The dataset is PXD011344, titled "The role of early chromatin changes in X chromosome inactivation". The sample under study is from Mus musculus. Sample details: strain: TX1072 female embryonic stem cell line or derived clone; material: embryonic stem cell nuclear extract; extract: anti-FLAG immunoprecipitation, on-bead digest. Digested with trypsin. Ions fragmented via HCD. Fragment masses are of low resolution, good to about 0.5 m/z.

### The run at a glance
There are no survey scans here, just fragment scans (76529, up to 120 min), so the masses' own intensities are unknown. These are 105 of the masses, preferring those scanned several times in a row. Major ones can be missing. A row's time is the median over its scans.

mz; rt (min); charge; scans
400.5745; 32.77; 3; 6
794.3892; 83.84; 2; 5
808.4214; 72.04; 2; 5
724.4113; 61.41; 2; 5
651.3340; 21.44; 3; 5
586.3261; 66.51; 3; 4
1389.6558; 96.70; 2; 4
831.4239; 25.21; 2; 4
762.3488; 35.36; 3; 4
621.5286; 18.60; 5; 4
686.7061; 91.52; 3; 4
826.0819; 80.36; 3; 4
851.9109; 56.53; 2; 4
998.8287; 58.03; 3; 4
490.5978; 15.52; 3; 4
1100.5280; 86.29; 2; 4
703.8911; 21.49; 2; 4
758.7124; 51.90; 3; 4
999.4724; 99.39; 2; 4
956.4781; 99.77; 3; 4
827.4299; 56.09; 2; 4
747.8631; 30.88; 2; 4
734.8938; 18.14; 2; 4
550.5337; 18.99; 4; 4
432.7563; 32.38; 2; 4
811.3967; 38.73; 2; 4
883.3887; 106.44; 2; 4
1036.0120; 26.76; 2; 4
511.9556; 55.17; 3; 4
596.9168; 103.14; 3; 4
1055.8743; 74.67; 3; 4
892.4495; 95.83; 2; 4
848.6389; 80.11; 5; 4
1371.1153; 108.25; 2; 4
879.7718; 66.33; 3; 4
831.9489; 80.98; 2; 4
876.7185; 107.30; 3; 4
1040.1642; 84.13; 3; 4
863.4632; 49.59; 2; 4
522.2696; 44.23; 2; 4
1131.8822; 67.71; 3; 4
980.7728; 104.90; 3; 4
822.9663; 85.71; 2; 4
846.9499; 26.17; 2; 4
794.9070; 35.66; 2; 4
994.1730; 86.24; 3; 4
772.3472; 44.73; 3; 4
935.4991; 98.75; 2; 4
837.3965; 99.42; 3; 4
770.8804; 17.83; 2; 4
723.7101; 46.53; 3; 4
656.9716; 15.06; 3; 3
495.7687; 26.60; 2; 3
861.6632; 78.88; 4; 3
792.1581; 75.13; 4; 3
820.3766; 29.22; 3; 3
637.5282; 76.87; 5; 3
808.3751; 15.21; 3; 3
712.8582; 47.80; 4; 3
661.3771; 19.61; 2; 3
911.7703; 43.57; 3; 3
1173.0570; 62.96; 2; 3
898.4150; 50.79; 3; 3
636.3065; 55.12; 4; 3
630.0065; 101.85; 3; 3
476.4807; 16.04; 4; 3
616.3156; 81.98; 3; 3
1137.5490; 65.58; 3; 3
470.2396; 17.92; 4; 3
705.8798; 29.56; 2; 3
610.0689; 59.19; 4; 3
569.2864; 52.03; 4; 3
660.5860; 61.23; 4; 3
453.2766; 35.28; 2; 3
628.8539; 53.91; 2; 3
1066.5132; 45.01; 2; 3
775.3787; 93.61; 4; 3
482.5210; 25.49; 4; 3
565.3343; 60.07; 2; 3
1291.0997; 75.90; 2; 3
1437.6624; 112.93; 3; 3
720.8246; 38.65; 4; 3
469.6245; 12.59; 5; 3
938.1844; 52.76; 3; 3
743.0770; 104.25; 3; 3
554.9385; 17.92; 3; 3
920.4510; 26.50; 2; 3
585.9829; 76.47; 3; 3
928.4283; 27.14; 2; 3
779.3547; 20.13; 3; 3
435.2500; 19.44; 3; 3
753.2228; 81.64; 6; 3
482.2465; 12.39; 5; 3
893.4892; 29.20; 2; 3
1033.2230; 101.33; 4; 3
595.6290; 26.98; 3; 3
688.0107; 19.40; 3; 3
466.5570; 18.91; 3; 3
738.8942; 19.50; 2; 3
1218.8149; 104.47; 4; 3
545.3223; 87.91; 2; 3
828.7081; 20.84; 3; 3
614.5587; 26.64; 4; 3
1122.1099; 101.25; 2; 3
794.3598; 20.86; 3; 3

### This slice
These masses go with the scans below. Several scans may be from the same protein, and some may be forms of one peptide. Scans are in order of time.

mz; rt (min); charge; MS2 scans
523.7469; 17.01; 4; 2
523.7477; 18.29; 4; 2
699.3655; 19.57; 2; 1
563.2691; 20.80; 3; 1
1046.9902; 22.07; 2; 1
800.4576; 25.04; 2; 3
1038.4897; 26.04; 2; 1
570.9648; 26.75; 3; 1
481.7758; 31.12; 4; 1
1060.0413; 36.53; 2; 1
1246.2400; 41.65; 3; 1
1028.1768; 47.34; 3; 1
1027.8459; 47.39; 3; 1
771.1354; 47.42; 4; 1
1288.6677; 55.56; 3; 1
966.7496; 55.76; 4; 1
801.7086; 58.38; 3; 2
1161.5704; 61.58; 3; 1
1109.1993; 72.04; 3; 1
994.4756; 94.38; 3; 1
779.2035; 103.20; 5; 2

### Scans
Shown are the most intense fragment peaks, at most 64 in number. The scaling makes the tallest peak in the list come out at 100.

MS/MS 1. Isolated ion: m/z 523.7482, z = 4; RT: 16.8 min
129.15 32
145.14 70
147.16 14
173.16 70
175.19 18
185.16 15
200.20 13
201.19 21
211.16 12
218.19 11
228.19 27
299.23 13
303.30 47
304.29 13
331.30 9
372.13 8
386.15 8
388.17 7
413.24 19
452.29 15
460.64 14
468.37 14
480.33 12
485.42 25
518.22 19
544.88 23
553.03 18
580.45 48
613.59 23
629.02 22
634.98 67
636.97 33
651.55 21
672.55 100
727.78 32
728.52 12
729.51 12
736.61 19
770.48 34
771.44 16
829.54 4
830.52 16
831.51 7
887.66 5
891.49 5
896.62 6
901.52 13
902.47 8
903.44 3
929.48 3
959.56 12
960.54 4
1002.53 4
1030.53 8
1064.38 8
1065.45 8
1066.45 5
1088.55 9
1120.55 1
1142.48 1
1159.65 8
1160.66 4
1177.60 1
Putative peptide: TAQDKIEEM[Oxidation]EMTNSHLAK, probability 0.95
Annotated peaks:
y1-H2O 129.15
a2 145.14
y1 147.16
b2 173.16
y2-H2O 200.20
y2-NH3 201.19
y2 218.19
y3 331.30
a4 388.17
y4 468.37
y10-H2O++ 580.45
y7 770.48
y7 13C 771.44
y15++ 896.62
y8 901.52
y8 13C 902.47
y9 1030.53
y10 1177.60

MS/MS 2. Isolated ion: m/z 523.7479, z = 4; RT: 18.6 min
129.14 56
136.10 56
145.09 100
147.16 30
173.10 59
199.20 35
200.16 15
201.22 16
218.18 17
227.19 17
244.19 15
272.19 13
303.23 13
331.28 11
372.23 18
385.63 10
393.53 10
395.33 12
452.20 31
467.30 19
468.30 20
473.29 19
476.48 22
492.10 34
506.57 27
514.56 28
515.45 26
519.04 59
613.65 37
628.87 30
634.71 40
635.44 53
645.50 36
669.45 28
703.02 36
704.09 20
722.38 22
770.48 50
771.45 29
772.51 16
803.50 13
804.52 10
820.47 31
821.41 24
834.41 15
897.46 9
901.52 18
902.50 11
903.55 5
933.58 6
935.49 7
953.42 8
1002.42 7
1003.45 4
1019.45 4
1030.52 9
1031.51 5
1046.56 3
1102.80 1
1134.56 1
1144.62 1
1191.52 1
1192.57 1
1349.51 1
Same precursor as scan 1, but 2 min later. Shared peaks include scan 1's b2, y1, y2, y3, y4, y7, y8 and y9.
Putative peptide: TAQDKIEEM[Oxidation]EMTNSHLAK, probability 0.98
Annotated peaks:
y1-H2O 129.14
a2 145.09
y1 147.16
b2 173.10
y2-NH3 201.22
y2 218.18
y3 331.28
y10+++ or b7++ 393.53
y4 468.30
y6 669.45
y7 770.48
y7 13C 771.45
b8-H2O 897.46
y8 901.52
y8 13C 902.50
y9 1030.52
y9 13C 1031.51
b10 1191.52

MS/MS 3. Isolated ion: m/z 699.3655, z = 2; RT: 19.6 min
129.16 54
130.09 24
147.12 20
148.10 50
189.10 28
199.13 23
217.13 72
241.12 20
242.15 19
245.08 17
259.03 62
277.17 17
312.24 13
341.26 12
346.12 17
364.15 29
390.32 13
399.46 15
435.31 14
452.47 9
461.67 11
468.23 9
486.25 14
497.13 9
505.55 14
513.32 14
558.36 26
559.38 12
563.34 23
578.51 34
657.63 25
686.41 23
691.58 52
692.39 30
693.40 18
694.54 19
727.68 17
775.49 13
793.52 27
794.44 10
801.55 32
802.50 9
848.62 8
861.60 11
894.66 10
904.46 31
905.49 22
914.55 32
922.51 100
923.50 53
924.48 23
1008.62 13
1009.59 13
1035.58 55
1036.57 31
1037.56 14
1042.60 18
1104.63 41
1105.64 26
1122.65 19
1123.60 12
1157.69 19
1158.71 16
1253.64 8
Putative peptide: VVVHQETEISKE, probability 0.99
Annotated peaks:
y1 148.10
b2 199.13
b4 435.31
b5 563.34
b7-H2O 775.49
b7 793.52
b7 13C 794.44
b8-H2O 904.46
b8 922.51
b8 13C 923.50
b9 1035.58
b9 13C 1036.57
b10-H2O 1104.63
b10-H2O 13C 1105.64
b10 1122.65
b10 13C 1123.60

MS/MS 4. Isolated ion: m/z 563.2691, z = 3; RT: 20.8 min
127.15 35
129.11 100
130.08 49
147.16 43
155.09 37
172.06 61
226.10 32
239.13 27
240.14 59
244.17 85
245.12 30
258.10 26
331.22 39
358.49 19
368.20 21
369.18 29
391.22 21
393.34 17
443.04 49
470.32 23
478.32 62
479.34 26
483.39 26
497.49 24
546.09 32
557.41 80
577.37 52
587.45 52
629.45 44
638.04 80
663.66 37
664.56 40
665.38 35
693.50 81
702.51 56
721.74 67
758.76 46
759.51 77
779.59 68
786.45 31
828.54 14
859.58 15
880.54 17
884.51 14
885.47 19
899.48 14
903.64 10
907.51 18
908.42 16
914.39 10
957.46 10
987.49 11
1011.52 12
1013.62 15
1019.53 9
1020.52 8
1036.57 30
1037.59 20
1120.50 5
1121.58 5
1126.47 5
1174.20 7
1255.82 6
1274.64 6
Putative peptide: GNLETHEDSQVFSPK, probability 0.99
Annotated peaks:
y1-H2O 129.11
y1 147.16
b2-NH3 155.09
b2 172.06
y2-H2O 226.10
y2 244.17
y3 331.22
b7++ 391.22
y4 478.32
y4 13C 479.34
b9-H2O++ 483.39
parent-H2O+++ 557.41
y5 577.37
y10++ 587.45
y11++ 638.04
y12++ 702.51
y13++ 758.76
y8 907.51
y9-NH3 1019.53
y9 1036.57
y9 13C 1037.59
y11 1274.64

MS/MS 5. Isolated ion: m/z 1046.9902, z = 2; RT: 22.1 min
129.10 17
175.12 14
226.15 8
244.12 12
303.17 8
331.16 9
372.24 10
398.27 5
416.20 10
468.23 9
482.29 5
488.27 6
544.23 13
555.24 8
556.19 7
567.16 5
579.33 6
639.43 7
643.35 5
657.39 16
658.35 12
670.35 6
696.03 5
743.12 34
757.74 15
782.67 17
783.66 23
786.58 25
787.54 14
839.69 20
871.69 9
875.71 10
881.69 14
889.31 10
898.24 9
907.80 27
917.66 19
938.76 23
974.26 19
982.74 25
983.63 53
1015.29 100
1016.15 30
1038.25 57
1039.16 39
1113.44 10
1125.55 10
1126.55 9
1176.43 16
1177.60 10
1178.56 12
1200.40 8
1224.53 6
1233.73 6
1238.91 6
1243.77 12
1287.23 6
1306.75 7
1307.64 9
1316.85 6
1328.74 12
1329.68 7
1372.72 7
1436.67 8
Putative peptide: TAQDKIEEMEM[Oxidation]TN[Deamidated]SHLAK, probability 0.45; else TAQDKIEEMEM[Oxidation]TNSHLAK isolated at M+1, probability 0.40
Deamidation and a 13C precursor both add about 1 Da.
Annotated peaks (first sequence):
y1-H2O 129.10
y3 331.16
b4-H2O 398.27
b4 416.20
y4 468.23
b5 544.23
y5 555.24
b6-H2O 639.43
b6 657.39
y6 670.35
b7 786.58
b7 13C 787.54
y14++ 839.69
b8-NH3 898.24
parent-H2O++ 1038.25
y10 1178.56
y11 1307.64
y12 1436.67

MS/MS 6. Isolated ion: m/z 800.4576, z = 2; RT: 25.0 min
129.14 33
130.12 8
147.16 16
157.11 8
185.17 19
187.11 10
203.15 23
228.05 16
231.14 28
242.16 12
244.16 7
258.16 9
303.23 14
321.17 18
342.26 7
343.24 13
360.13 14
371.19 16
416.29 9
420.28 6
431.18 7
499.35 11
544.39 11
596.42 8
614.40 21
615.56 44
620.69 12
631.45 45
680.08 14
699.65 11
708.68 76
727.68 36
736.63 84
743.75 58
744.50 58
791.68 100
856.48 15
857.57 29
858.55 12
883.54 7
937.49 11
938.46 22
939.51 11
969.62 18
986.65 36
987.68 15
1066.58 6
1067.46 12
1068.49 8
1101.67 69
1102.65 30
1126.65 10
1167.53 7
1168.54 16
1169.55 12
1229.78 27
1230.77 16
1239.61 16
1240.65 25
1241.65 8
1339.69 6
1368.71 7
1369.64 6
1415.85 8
Putative peptide: LAGEKDELLSQIRK, probability 0.99
Annotated peaks:
y1-H2O 129.14
y1 147.16
a2 157.11
b2 185.17
b3 242.16
y2 303.23
a4 343.24
b4 371.19
y3 416.29
b5 499.35
y4 544.39
b6-H2O 596.42
b6 614.40
y10++ 615.56
y5 631.45
y11++ 680.08
y12++ 708.68
b13++ 727.68
y13++ 743.75
y6 744.50
parent-H2O++ 791.68
b8 856.48
y7 857.57
y7 13C 858.55
b9 969.62
y8 986.65
y8 13C 987.68
y9 1101.67
y9 13C 1102.65
b11-NH3 1167.53
y10 1229.78
y10 13C 1230.77
y12 1415.85

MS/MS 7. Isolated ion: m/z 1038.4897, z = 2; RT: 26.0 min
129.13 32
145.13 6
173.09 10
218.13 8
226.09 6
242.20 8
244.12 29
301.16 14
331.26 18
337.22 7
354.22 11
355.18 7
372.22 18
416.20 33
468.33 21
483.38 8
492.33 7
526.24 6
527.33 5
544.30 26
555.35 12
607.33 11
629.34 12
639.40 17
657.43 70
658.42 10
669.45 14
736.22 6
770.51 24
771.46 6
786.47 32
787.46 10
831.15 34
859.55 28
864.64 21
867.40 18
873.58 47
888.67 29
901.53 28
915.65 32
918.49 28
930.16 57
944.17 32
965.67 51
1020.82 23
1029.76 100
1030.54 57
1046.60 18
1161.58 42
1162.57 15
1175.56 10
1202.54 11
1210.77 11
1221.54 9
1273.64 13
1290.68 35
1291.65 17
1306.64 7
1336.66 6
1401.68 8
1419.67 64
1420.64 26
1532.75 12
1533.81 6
Against scan 2, this peptide measures about 16.00 Da lighter. The peaks in common include that scan's b2, y2, y3, y4, y6, y7, y8 and y9. Moved by the same mass: scan 2's b10 to 1175.56.
Putative peptide: TAQDKIEEMEMTNSHLAK, probability 0.99
Annotated peaks:
y1-H2O 129.13
a2 145.13
b2 173.09
y2 218.13
b3 301.16
y3 331.26
b4 416.20
y4 468.33
b5-H2O 526.24
b5 544.30
y5 555.35
a6 629.34
b6-H2O 639.40
b6 657.43
b6 13C 658.42
y6 669.45
y7 770.51
y7 13C 771.46
b7 786.47
b7 13C 787.46
y14++ 831.15
b15++ 873.58
y15++ 888.67
y8 901.53
b8 915.65
b16++ 930.16
b17++ 965.67
parent-H2O++ 1029.76
y9 1030.54
b9 1046.60
y10 1161.58
y10 13C 1162.57
b10 1175.56
y11-NH3 1273.64
y11 1290.68
y11 13C 1291.65
b11 1306.64
y12-H2O 1401.68
y12 1419.67
y12 13C 1420.64
y13 1532.75
y13 13C 1533.81

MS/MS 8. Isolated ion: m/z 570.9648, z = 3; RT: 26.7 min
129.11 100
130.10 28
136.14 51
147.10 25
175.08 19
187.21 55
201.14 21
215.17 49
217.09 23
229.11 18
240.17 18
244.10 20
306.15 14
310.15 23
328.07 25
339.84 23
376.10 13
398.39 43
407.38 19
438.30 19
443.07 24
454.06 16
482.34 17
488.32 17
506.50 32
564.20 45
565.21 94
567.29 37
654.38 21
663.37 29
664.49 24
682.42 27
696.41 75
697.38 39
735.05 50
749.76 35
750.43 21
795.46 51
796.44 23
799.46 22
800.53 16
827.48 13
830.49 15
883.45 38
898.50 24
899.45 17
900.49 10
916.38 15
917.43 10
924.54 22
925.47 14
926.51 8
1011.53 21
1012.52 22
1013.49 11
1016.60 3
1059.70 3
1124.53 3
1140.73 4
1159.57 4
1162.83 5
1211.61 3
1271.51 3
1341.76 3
Putative peptide: ELKESLSEVEEKYK, probability 0.99
Annotated peaks:
y1-H2O 129.11
imm. Y 136.14
y1 147.10
a2 215.17
y2 310.15
y6++ 398.39
y3 438.30
b4-H2O 482.34
y8++ 506.50
parent-H2O+++ 565.21
y4 567.29
b6-H2O 682.42
y5 696.41
y5 13C 697.38
y12++ 735.05
y6 795.46
y6 13C 796.44
b8 916.38
b8 13C 917.43
y7 924.54
y7 13C 925.47
y8 1011.53
y9 1124.53
y10 1211.61

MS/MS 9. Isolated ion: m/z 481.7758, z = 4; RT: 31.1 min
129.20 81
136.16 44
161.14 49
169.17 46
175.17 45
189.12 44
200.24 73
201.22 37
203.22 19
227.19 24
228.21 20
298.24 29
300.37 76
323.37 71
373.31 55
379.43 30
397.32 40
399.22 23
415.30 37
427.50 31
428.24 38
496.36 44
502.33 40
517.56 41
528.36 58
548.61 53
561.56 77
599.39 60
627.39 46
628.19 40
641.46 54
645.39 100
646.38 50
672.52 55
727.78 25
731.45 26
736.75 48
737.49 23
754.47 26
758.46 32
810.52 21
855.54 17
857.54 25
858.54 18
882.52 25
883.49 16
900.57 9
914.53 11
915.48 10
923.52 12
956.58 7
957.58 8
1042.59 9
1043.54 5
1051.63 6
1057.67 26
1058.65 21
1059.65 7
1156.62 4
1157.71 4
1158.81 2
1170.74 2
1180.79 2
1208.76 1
Putative peptide: REEIIIQKEVSPEVVR, probability 0.99
Annotated peaks:
a1 129.20
y1 175.17
y5++ 300.37
y3 373.31
b3 415.30
y4 502.33
b4 528.36
b9-H2O++ 561.56
y5 599.39
b5 641.46
b6-NH3 737.49
b6 754.47
b7 882.52
b7 13C 883.49
y8 914.53
y9 1042.59
y9 13C 1043.54
y10 1170.74

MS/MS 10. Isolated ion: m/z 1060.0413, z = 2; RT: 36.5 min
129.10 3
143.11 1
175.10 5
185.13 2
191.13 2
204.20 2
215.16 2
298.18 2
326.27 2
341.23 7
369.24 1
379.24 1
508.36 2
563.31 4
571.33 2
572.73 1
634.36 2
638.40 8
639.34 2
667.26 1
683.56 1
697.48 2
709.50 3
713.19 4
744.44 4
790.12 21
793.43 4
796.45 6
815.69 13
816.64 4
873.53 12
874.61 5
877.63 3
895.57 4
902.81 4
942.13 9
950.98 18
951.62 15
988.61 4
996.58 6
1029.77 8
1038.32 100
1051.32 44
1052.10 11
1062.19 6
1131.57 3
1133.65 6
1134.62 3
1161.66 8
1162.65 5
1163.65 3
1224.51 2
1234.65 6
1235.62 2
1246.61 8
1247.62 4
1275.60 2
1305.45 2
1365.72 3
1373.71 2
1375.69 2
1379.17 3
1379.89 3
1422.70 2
Putative peptide: TPVKDRFSAEDEALSNIAR, probability 0.90
Annotated peaks:
y1 175.10
b3 298.18
y3-H2O 341.23
y12++ 638.40
y7 744.44
y14++ 790.12
y8 873.53
y8 13C 874.61
y9 988.61
parent-H2O++ 1051.32
b10 1131.57
b11 1246.61
b11 13C 1247.62
b12 1375.69

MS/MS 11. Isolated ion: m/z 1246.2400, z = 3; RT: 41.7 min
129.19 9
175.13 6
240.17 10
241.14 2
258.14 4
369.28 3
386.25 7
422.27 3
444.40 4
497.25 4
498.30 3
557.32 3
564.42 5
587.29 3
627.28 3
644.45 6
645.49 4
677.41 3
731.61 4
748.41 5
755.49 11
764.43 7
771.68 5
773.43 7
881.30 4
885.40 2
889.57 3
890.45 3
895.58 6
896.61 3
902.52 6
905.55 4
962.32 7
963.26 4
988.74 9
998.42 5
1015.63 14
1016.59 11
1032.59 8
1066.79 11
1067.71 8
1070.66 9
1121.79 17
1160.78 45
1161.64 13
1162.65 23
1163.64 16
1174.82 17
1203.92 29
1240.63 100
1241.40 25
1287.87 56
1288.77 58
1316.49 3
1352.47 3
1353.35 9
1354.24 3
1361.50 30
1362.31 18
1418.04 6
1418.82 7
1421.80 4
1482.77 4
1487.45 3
Putative peptide: KEKEEEELFPESERPEMLSEQ[Deamidated]EHMSISGSSAR, probability 0.50; else KEKEEEELFPESERPEMLSEQEHMSISGSSAR isolated at M+1, probability 0.10
Deamidation and a 13C precursor both add about 1 Da.
Annotated peaks (first sequence):
y1 175.13
b2-H2O 240.17
b3-NH3 369.28
b3 386.25
y6 564.42
b5 644.45
y7 677.41
b6-H2O 755.49
y8 764.43
b6 773.43
b7-NH3 885.40
y9 895.58
y9 13C 896.61
b7 902.52
y18++ or y26+++ 988.74
b8 1015.63
b8 13C 1016.59
y10 1032.59
y19++ 1066.79
y30+++ 1160.78
b9 1162.65
b9 13C 1163.64
y21++ 1174.82
y31+++ 1203.92
parent-H2O+++ 1240.63
y23++ 1287.87
b22++ 1353.35
y24++ 1361.50
b23++ 1421.80
y26++ 1482.77
b24++ 1487.45

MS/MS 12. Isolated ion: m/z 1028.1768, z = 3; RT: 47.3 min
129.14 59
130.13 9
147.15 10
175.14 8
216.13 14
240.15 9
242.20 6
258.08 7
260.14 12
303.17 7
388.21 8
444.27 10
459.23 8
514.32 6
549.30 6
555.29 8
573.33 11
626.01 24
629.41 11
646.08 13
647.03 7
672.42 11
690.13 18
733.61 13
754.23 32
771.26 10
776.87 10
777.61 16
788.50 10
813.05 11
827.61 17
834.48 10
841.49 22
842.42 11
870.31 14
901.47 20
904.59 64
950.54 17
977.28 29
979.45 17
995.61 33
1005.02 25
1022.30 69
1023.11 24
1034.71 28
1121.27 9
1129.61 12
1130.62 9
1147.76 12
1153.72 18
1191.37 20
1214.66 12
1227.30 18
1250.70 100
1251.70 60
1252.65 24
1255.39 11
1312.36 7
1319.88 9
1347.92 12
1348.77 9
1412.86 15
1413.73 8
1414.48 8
Putative peptide: KEGEEQSLLAEEADSSKPGPSAPDVAAQLK isolated at M+1, probability 0.90
Annotated peaks:
y1-H2O 129.14
y1 147.15
b2-H2O 240.15
y2-H2O 242.20
b2 258.08
y2 260.14
y3 388.21
b4 444.27
y4 459.23
y11++ 549.30
b5-H2O 555.29
b5 573.33
y13++ 626.01
y6 629.41
b12++ 672.42
y14++ or y21+++ 690.13
y15++ 733.61
b7-NH3 771.26
y16++ 776.87
b7 788.50
y17++ 834.48
y8 841.49
y8 13C 842.42
y18++ 870.31
b8 901.47
b29+++ or y29-H2O+++ 979.45
parent-H2O+++ 1022.30
y21++ 1034.71
b22++ 1121.27
y23++ 1147.76
y12 1153.72
y24++ 1191.37
b11 1214.66
b24++ 1227.30
y13 1250.70
y13 13C 1251.70
y25++ 1255.39
b26++ 1312.36
y26++ 1319.88
b27++ 1347.92
y28++ 1412.86
b13 1414.48

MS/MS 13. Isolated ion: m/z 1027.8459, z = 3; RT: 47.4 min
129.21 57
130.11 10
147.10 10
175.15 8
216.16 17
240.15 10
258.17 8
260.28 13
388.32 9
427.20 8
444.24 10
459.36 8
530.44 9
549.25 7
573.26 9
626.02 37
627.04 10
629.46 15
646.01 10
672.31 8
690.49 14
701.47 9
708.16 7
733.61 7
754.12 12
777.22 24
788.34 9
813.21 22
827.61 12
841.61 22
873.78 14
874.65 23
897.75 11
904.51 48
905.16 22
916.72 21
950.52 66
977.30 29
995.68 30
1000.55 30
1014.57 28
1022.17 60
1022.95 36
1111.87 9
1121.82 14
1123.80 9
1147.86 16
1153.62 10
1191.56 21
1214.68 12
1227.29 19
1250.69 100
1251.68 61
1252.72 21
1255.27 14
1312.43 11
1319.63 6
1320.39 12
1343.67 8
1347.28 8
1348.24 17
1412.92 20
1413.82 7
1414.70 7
Putative peptide: KEGEEQSLLAEEADSSKPGPSAPDVAAQLK, probability 0.99
Annotated peaks:
y1-H2O 129.21
y1 147.10
b2-H2O 240.15
b2 258.17
y2 260.28
y3 388.32
b4-NH3 427.20
b4 444.24
y4 459.36
y5 530.44
y11++ 549.25
b5 573.26
y13++ 626.02
y6 629.46
b12++ 672.31
b6 701.47
b13++ 708.16
y15++ 733.61
y16++ 777.22
b7 788.34
y8 841.61
b17++ 916.72
b9 1014.57
parent-H2O+++ 1022.17
y23++ 1147.86
y12 1153.62
y24++ 1191.56
b11 1214.68
b24++ 1227.29
y13 1250.69
y13 13C 1251.68
y25++ 1255.27
b26++ 1312.43
y26++ 1319.63
b12 1343.67
y28++ 1412.92
b13 1414.70

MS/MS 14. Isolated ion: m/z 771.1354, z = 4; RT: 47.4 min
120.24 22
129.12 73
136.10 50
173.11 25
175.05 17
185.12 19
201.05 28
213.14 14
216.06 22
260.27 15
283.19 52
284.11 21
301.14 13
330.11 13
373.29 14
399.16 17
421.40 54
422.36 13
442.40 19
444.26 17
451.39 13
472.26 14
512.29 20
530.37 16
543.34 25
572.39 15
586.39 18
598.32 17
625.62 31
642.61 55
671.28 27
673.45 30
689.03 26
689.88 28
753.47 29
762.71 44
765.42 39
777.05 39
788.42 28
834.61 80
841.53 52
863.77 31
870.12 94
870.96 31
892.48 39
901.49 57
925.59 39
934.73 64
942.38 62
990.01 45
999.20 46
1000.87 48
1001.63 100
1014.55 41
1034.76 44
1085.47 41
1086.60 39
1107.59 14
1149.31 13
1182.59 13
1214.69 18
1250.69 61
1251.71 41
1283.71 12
The same neutral mass as scan 13, in a different charge state and at about the same time. Recurring here: that scan's b7, b9, b11, y2, y5, y8, y13 and y16++.
Putative peptide: KEGEEQSLLAEEADSSKPGPSAPDVAAQLK, probability 0.99
Annotated peaks:
y1-H2O 129.12
y2 260.27
y8++ 421.40
b4 444.26
b8++ 451.39
y5-H2O or y16-H2O+++ 512.29
y5 530.37
b10++ 543.34
y14++ 689.88
b14++ or y23+++ 765.42
y16++ 777.05
b7 788.42
y17++ 834.61
y8 841.53
y18++ 870.12
b8 901.49
y19++ 934.73
y28+++ 942.38
y20++ 999.20
b9 1014.55
y21++ 1034.76
b10 or b21++ 1085.47
y24-NH3++ or y24-H2O++ 1182.59
b11 1214.69
y13 1250.69
y13 13C 1251.71

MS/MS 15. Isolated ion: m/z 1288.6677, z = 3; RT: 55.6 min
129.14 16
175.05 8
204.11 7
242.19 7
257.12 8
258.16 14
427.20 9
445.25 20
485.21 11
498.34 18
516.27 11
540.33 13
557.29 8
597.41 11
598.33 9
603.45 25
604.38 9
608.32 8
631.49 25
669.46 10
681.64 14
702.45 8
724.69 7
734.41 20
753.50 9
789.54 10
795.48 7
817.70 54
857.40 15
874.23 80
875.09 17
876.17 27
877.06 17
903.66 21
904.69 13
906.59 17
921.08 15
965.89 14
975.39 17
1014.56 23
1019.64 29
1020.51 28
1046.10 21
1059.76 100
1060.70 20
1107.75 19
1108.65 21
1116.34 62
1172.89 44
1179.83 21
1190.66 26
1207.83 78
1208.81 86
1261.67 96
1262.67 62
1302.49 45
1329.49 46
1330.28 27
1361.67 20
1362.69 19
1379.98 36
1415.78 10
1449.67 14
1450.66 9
Putative peptide: ILRDVHTALSTPGSGQLPGTNDLASTPGSGSSSVSAGLQK, probability 0.99
Annotated peaks:
y1-H2O 129.14
y2-H2O 257.12
y2-NH3 258.16
y4-H2O 427.20
y4 445.25
b4 498.34
y5 516.27
b5 597.41
y6 603.45
y14++ 631.49
b13++ 681.64
y7 702.45
b6 734.41
b15++ 753.50
y8 789.54
b16++ or y18++ 817.70
b17++ 874.23
b8 906.59
b9 1019.64
y23++ 1059.76
b22++ or y24++ 1116.34
b23++ 1172.89
b11-NH3 1190.66
b11 1207.83
y26++ 1208.81
y14 1261.67
y14 13C 1262.67
b26++ 1302.49
y29++ 1329.49
b13 1361.67
y30++ 1379.98
y16 1449.67
y16 13C 1450.66

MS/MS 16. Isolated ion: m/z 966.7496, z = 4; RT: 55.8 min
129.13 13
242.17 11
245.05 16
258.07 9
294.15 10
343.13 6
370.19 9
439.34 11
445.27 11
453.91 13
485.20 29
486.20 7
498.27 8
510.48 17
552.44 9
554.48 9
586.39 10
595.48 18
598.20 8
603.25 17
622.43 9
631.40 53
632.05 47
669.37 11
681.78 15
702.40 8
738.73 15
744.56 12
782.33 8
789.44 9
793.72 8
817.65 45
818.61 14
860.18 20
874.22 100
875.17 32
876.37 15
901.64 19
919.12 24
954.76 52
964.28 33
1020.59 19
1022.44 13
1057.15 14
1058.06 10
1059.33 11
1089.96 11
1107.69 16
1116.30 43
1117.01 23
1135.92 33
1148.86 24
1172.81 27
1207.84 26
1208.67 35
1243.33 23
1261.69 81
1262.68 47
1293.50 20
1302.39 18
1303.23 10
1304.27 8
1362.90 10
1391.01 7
The same neutral mass as scan 15, in a different charge state and at about the same time. The peaks in common include that scan's b23++, b26++, y4, y6, y7, y8, y14 and y14++.
Putative peptide: ILRDVHTALSTPGSGQLPGTNDLASTPGSGSSSVSAGLQK, probability 0.99
Annotated peaks:
y1-H2O 129.13
y3-H2O 370.19
y4 445.27
b8++ 453.91
b4 498.27
b9++ 510.48
y6-NH3 586.39
y6 603.25
y14++ 631.40
b13++ or y15++ 681.78
y7 702.40
b22+++ or b15-H2O++ 744.56
b23+++ 782.33
y8 789.44
b16++ or y18++ 817.65
b17++ 874.22
y11 1020.59
y12 1107.69
y24++ or b22++ 1116.30
b23++ 1172.81
b11 1207.84
y14 1261.69
y14 13C 1262.68
b26-H2O++ 1293.50
b26++ 1302.39
y15 1362.90

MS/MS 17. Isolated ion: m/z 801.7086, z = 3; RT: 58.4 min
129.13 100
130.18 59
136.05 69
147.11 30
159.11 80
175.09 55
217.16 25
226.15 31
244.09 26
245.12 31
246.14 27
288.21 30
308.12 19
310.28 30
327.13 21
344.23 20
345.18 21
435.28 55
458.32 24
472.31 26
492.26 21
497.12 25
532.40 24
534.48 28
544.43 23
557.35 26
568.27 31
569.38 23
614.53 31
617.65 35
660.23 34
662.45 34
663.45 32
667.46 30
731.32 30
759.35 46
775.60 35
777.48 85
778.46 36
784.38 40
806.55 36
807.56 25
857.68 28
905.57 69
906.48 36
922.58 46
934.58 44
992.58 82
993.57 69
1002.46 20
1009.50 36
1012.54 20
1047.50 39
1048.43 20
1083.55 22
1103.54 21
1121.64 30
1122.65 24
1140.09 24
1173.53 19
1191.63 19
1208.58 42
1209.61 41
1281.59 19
Putative peptide: SKEGEEVYSWSESQDQVFLR, probability 0.99
Annotated peaks:
imm. Y 136.05
imm. W 159.11
y1 175.09
y2 288.21
b3-H2O 327.13
b3 345.18
y3 435.28
y4 534.48
b6 660.23
y5 662.45
b7 759.35
y6 777.48
y6 13C 778.46
y7 905.57
y7 13C 906.48
b8 922.58
y8 992.58
b9 1009.50
y9-H2O 1103.54
y9 1121.64
y9 13C 1122.65
y10-NH3 1191.63
y10 1208.58

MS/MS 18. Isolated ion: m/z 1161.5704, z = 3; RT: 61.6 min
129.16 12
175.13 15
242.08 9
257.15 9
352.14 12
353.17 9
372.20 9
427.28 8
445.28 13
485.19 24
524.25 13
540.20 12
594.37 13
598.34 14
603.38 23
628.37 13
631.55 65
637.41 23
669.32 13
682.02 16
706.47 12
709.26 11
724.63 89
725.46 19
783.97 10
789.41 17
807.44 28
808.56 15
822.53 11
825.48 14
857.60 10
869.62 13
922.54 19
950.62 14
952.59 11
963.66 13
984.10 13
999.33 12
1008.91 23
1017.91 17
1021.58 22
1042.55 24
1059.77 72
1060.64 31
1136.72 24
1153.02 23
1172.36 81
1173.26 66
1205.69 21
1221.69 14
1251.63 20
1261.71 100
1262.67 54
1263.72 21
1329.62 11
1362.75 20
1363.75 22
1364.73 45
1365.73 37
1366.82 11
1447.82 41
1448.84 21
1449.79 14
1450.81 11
Putative peptide: DVHTALSTPGSGQLPGTN[Deamidated]DLASTPGSGSSSVSAGLQK, probability 0.45; else DVHTALSTPGSGQLPGTNDLASTPGSGSSSVSAGLQK isolated at M+1, probability 0.25
Deamidation and a 13C precursor both add about 1 Da.
Annotated peaks (first sequence):
y1-H2O 129.16
y2-H2O 257.15
b3 352.14
y4-H2O 427.28
y4 445.28
b5 524.25
y6 603.38
y14++ 631.55
b6 637.41
y15++ 682.02
b7-H2O 706.47
y8 789.41
b8-H2O 807.44
b8-H2O 13C 808.56
b8 825.48
b9 922.54
y10 963.66
b21++ 1017.91
y23++ 1059.77
b13 1251.63
y14 1261.71
y14 13C 1262.67
y29++ 1329.62
y15 1362.75
b14 1364.73
b14 13C 1365.73
y16 1449.79
y16 13C 1450.81

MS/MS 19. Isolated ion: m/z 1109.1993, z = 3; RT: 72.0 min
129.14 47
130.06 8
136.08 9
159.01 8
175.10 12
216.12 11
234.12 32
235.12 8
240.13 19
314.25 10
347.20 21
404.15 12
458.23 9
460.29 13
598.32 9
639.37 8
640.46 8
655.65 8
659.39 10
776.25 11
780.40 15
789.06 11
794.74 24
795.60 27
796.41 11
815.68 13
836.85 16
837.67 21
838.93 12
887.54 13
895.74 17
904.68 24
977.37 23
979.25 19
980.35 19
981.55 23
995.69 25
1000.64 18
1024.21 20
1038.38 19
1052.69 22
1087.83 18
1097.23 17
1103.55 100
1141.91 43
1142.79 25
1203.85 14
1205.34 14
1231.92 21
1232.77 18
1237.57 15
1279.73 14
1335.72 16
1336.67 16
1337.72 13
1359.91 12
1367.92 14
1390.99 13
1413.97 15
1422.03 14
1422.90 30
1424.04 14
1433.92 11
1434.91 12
Putative peptide: KEAESCDCLQGFQLTHSLGGGTGSGMGTLLISK, probability 0.90
Annotated peaks:
y1-H2O 129.14
y2-H2O 216.12
y2 234.12
b2-H2O 240.13
y3 347.20
b4 458.23
y4 460.29
y18++ 836.85
b16++ 895.74
b9 979.25
parent-H2O+++ 1103.55
y15 1335.72
y15 13C 1336.67
b29++ 1433.92
y29++ 1434.91

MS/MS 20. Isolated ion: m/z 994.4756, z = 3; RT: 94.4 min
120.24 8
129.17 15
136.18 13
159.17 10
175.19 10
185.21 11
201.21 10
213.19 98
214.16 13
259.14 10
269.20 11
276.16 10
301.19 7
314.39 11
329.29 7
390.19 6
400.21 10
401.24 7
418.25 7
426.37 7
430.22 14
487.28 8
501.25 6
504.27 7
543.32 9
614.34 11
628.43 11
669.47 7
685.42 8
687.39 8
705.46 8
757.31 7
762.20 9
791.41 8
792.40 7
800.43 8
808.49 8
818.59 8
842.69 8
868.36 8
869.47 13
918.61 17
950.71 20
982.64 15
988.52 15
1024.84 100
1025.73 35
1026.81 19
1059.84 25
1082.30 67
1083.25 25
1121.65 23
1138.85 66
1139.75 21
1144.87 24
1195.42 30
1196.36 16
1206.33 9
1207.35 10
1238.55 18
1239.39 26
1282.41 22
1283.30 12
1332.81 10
Putative peptide: GSGDTSSLIDPDTSLSELRESLSEVEEK isolated at M+1, probability 0.40
Annotated peaks:
y1-H2O 129.17
b4++ 159.17
y2-NH3 259.14
y2 276.16
a5 390.19
b5-H2O 400.21
b5 418.25
y4-NH3 or b6-H2O 487.28
y4 504.27
b8-H2O 687.39
b8 705.46
b9-H2O 800.43
b9 818.59
y15++ 868.36
y16++ 918.61
parent-H2O+++ 988.52
y18++ 1024.84
y19++ 1082.30
y20++ 1138.85
y21++ 1195.42
y22++ 1238.55
b24++ 1239.39
y23++ 1282.41
y24++ 1332.81

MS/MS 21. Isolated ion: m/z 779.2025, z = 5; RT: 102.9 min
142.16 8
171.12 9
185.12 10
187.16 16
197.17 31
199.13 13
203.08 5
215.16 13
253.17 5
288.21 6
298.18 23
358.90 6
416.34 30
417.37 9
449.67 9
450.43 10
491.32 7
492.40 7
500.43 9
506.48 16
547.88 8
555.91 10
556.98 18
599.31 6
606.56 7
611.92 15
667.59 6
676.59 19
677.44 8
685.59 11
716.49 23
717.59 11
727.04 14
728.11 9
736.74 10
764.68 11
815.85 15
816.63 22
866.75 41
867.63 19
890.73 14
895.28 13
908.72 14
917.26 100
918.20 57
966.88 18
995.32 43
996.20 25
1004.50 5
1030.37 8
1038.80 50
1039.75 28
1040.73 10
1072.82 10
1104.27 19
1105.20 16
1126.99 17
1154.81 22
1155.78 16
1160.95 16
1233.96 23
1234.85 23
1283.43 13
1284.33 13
Putative peptide: LTTPTYGDLNHLVSATMSGVTTCLRFPGQLNADLRK isolated at M+1, probability 0.45; else LTTPTYGDLNHLVSATMSGVTTCLRFPGQ[Deamidated]LNADLRK, probability 0.20; else LTTPTYGDLN[Deamidated]HLVSATMSGVTTCLRFPGQLNADLRK, probability 0.10; else LTTPTYGDLNHLVSATMSGVTTCLRFPGQLN[Deamidated]ADLRK, probability 0.05
Annotated peaks (first sequence):
a2 187.16
b2-H2O 197.17
b2 215.16
a3 288.21
b3-H2O 298.18
y6++ 358.90
y3 416.34
y3 13C 417.37
y6 716.49
y6 13C 717.59
y20+++ 736.74
y15++ 866.75
b17++ 908.72
y16++ 917.26
y18++ 995.32
y19++ 1038.80
y20++ 1104.27
y21++ 1154.81
y23++ 1233.96
y24++ 1283.43

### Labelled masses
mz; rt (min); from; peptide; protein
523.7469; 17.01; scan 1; TAQDKIEEM[Oxidation]EMTNSHLAK; Lrrfip2
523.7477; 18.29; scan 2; TAQDKIEEM[Oxidation]EMTNSHLAK; Lrrfip2
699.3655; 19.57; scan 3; VVVHQETEISKE; a variant or close relative of Epb41
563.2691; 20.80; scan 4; GNLETHEDSQVFSPK; Zc3h13
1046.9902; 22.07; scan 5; TAQDKIEEMEM[Oxidation]TN[Deamidated]SHLAK (uncertain); Lrrfip2
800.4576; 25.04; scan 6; LAGEKDELLSQIRK; Lrrfip2
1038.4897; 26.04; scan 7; TAQDKIEEMEMTNSHLAK; Lrrfip2
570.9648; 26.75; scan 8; ELKESLSEVEEKYK; a variant or close relative of Lrrfip2
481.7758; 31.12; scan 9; REEIIIQKEVSPEVVR; Zc3h13
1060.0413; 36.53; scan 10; TPVKDRFSAEDEALSNIAR; Lrrfip2
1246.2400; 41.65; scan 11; KEKEEEELFPESERPEMLSEQ[Deamidated]EHMSISGSSAR (uncertain); Puf60, if the peptide is right
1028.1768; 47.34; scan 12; KEGEEQSLLAEEADSSKPGPSAPDVAAQLK isolated at M+1; Ubr5
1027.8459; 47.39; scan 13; KEGEEQSLLAEEADSSKPGPSAPDVAAQLK; Ubr5
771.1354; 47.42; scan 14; KEGEEQSLLAEEADSSKPGPSAPDVAAQLK; Ubr5
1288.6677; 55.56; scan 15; ILRDVHTALSTPGSGQLPGTNDLASTPGSGSSSVSAGLQK; Dab2ip
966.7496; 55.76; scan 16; ILRDVHTALSTPGSGQLPGTNDLASTPGSGSSSVSAGLQK; Dab2ip
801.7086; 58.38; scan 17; SKEGEEVYSWSESQDQVFLR; Ints1
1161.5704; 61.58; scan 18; DVHTALSTPGSGQLPGTN[Deamidated]DLASTPGSGSSSVSAGLQK (only a guess); Dab2ip, if the peptide is right
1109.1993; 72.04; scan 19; KEAESCDCLQGFQLTHSLGGGTGSGMGTLLISK; Tubb5 (or a close relative)
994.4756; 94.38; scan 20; GSGDTSSLIDPDTSLSELRESLSEVEEK isolated at M+1 (only a guess); Lrrfip2, if the peptide is right
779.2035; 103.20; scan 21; LTTPTYGDLNHLVSATMSGVTTCLRFPGQLNADLRK isolated at M+1 (only a guess); Tubb5 (or a close relative), if the peptide is right

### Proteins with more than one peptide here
- Scans 1, 2, 5, 6, 7, 8 and 10: 4 peptides of Leucine-rich repeat flightless-interacting protein 2 (Lrrfip2, Q91WK0) or of its close relatives. Scan 20 may belong here too.
- Scans 4 and 9: 2 peptides of Zinc finger CCCH domain-containing protein 13 (Zc3h13, E9Q784). These scans cover residues 188-203 and 1057-1071 of its 1729 residues.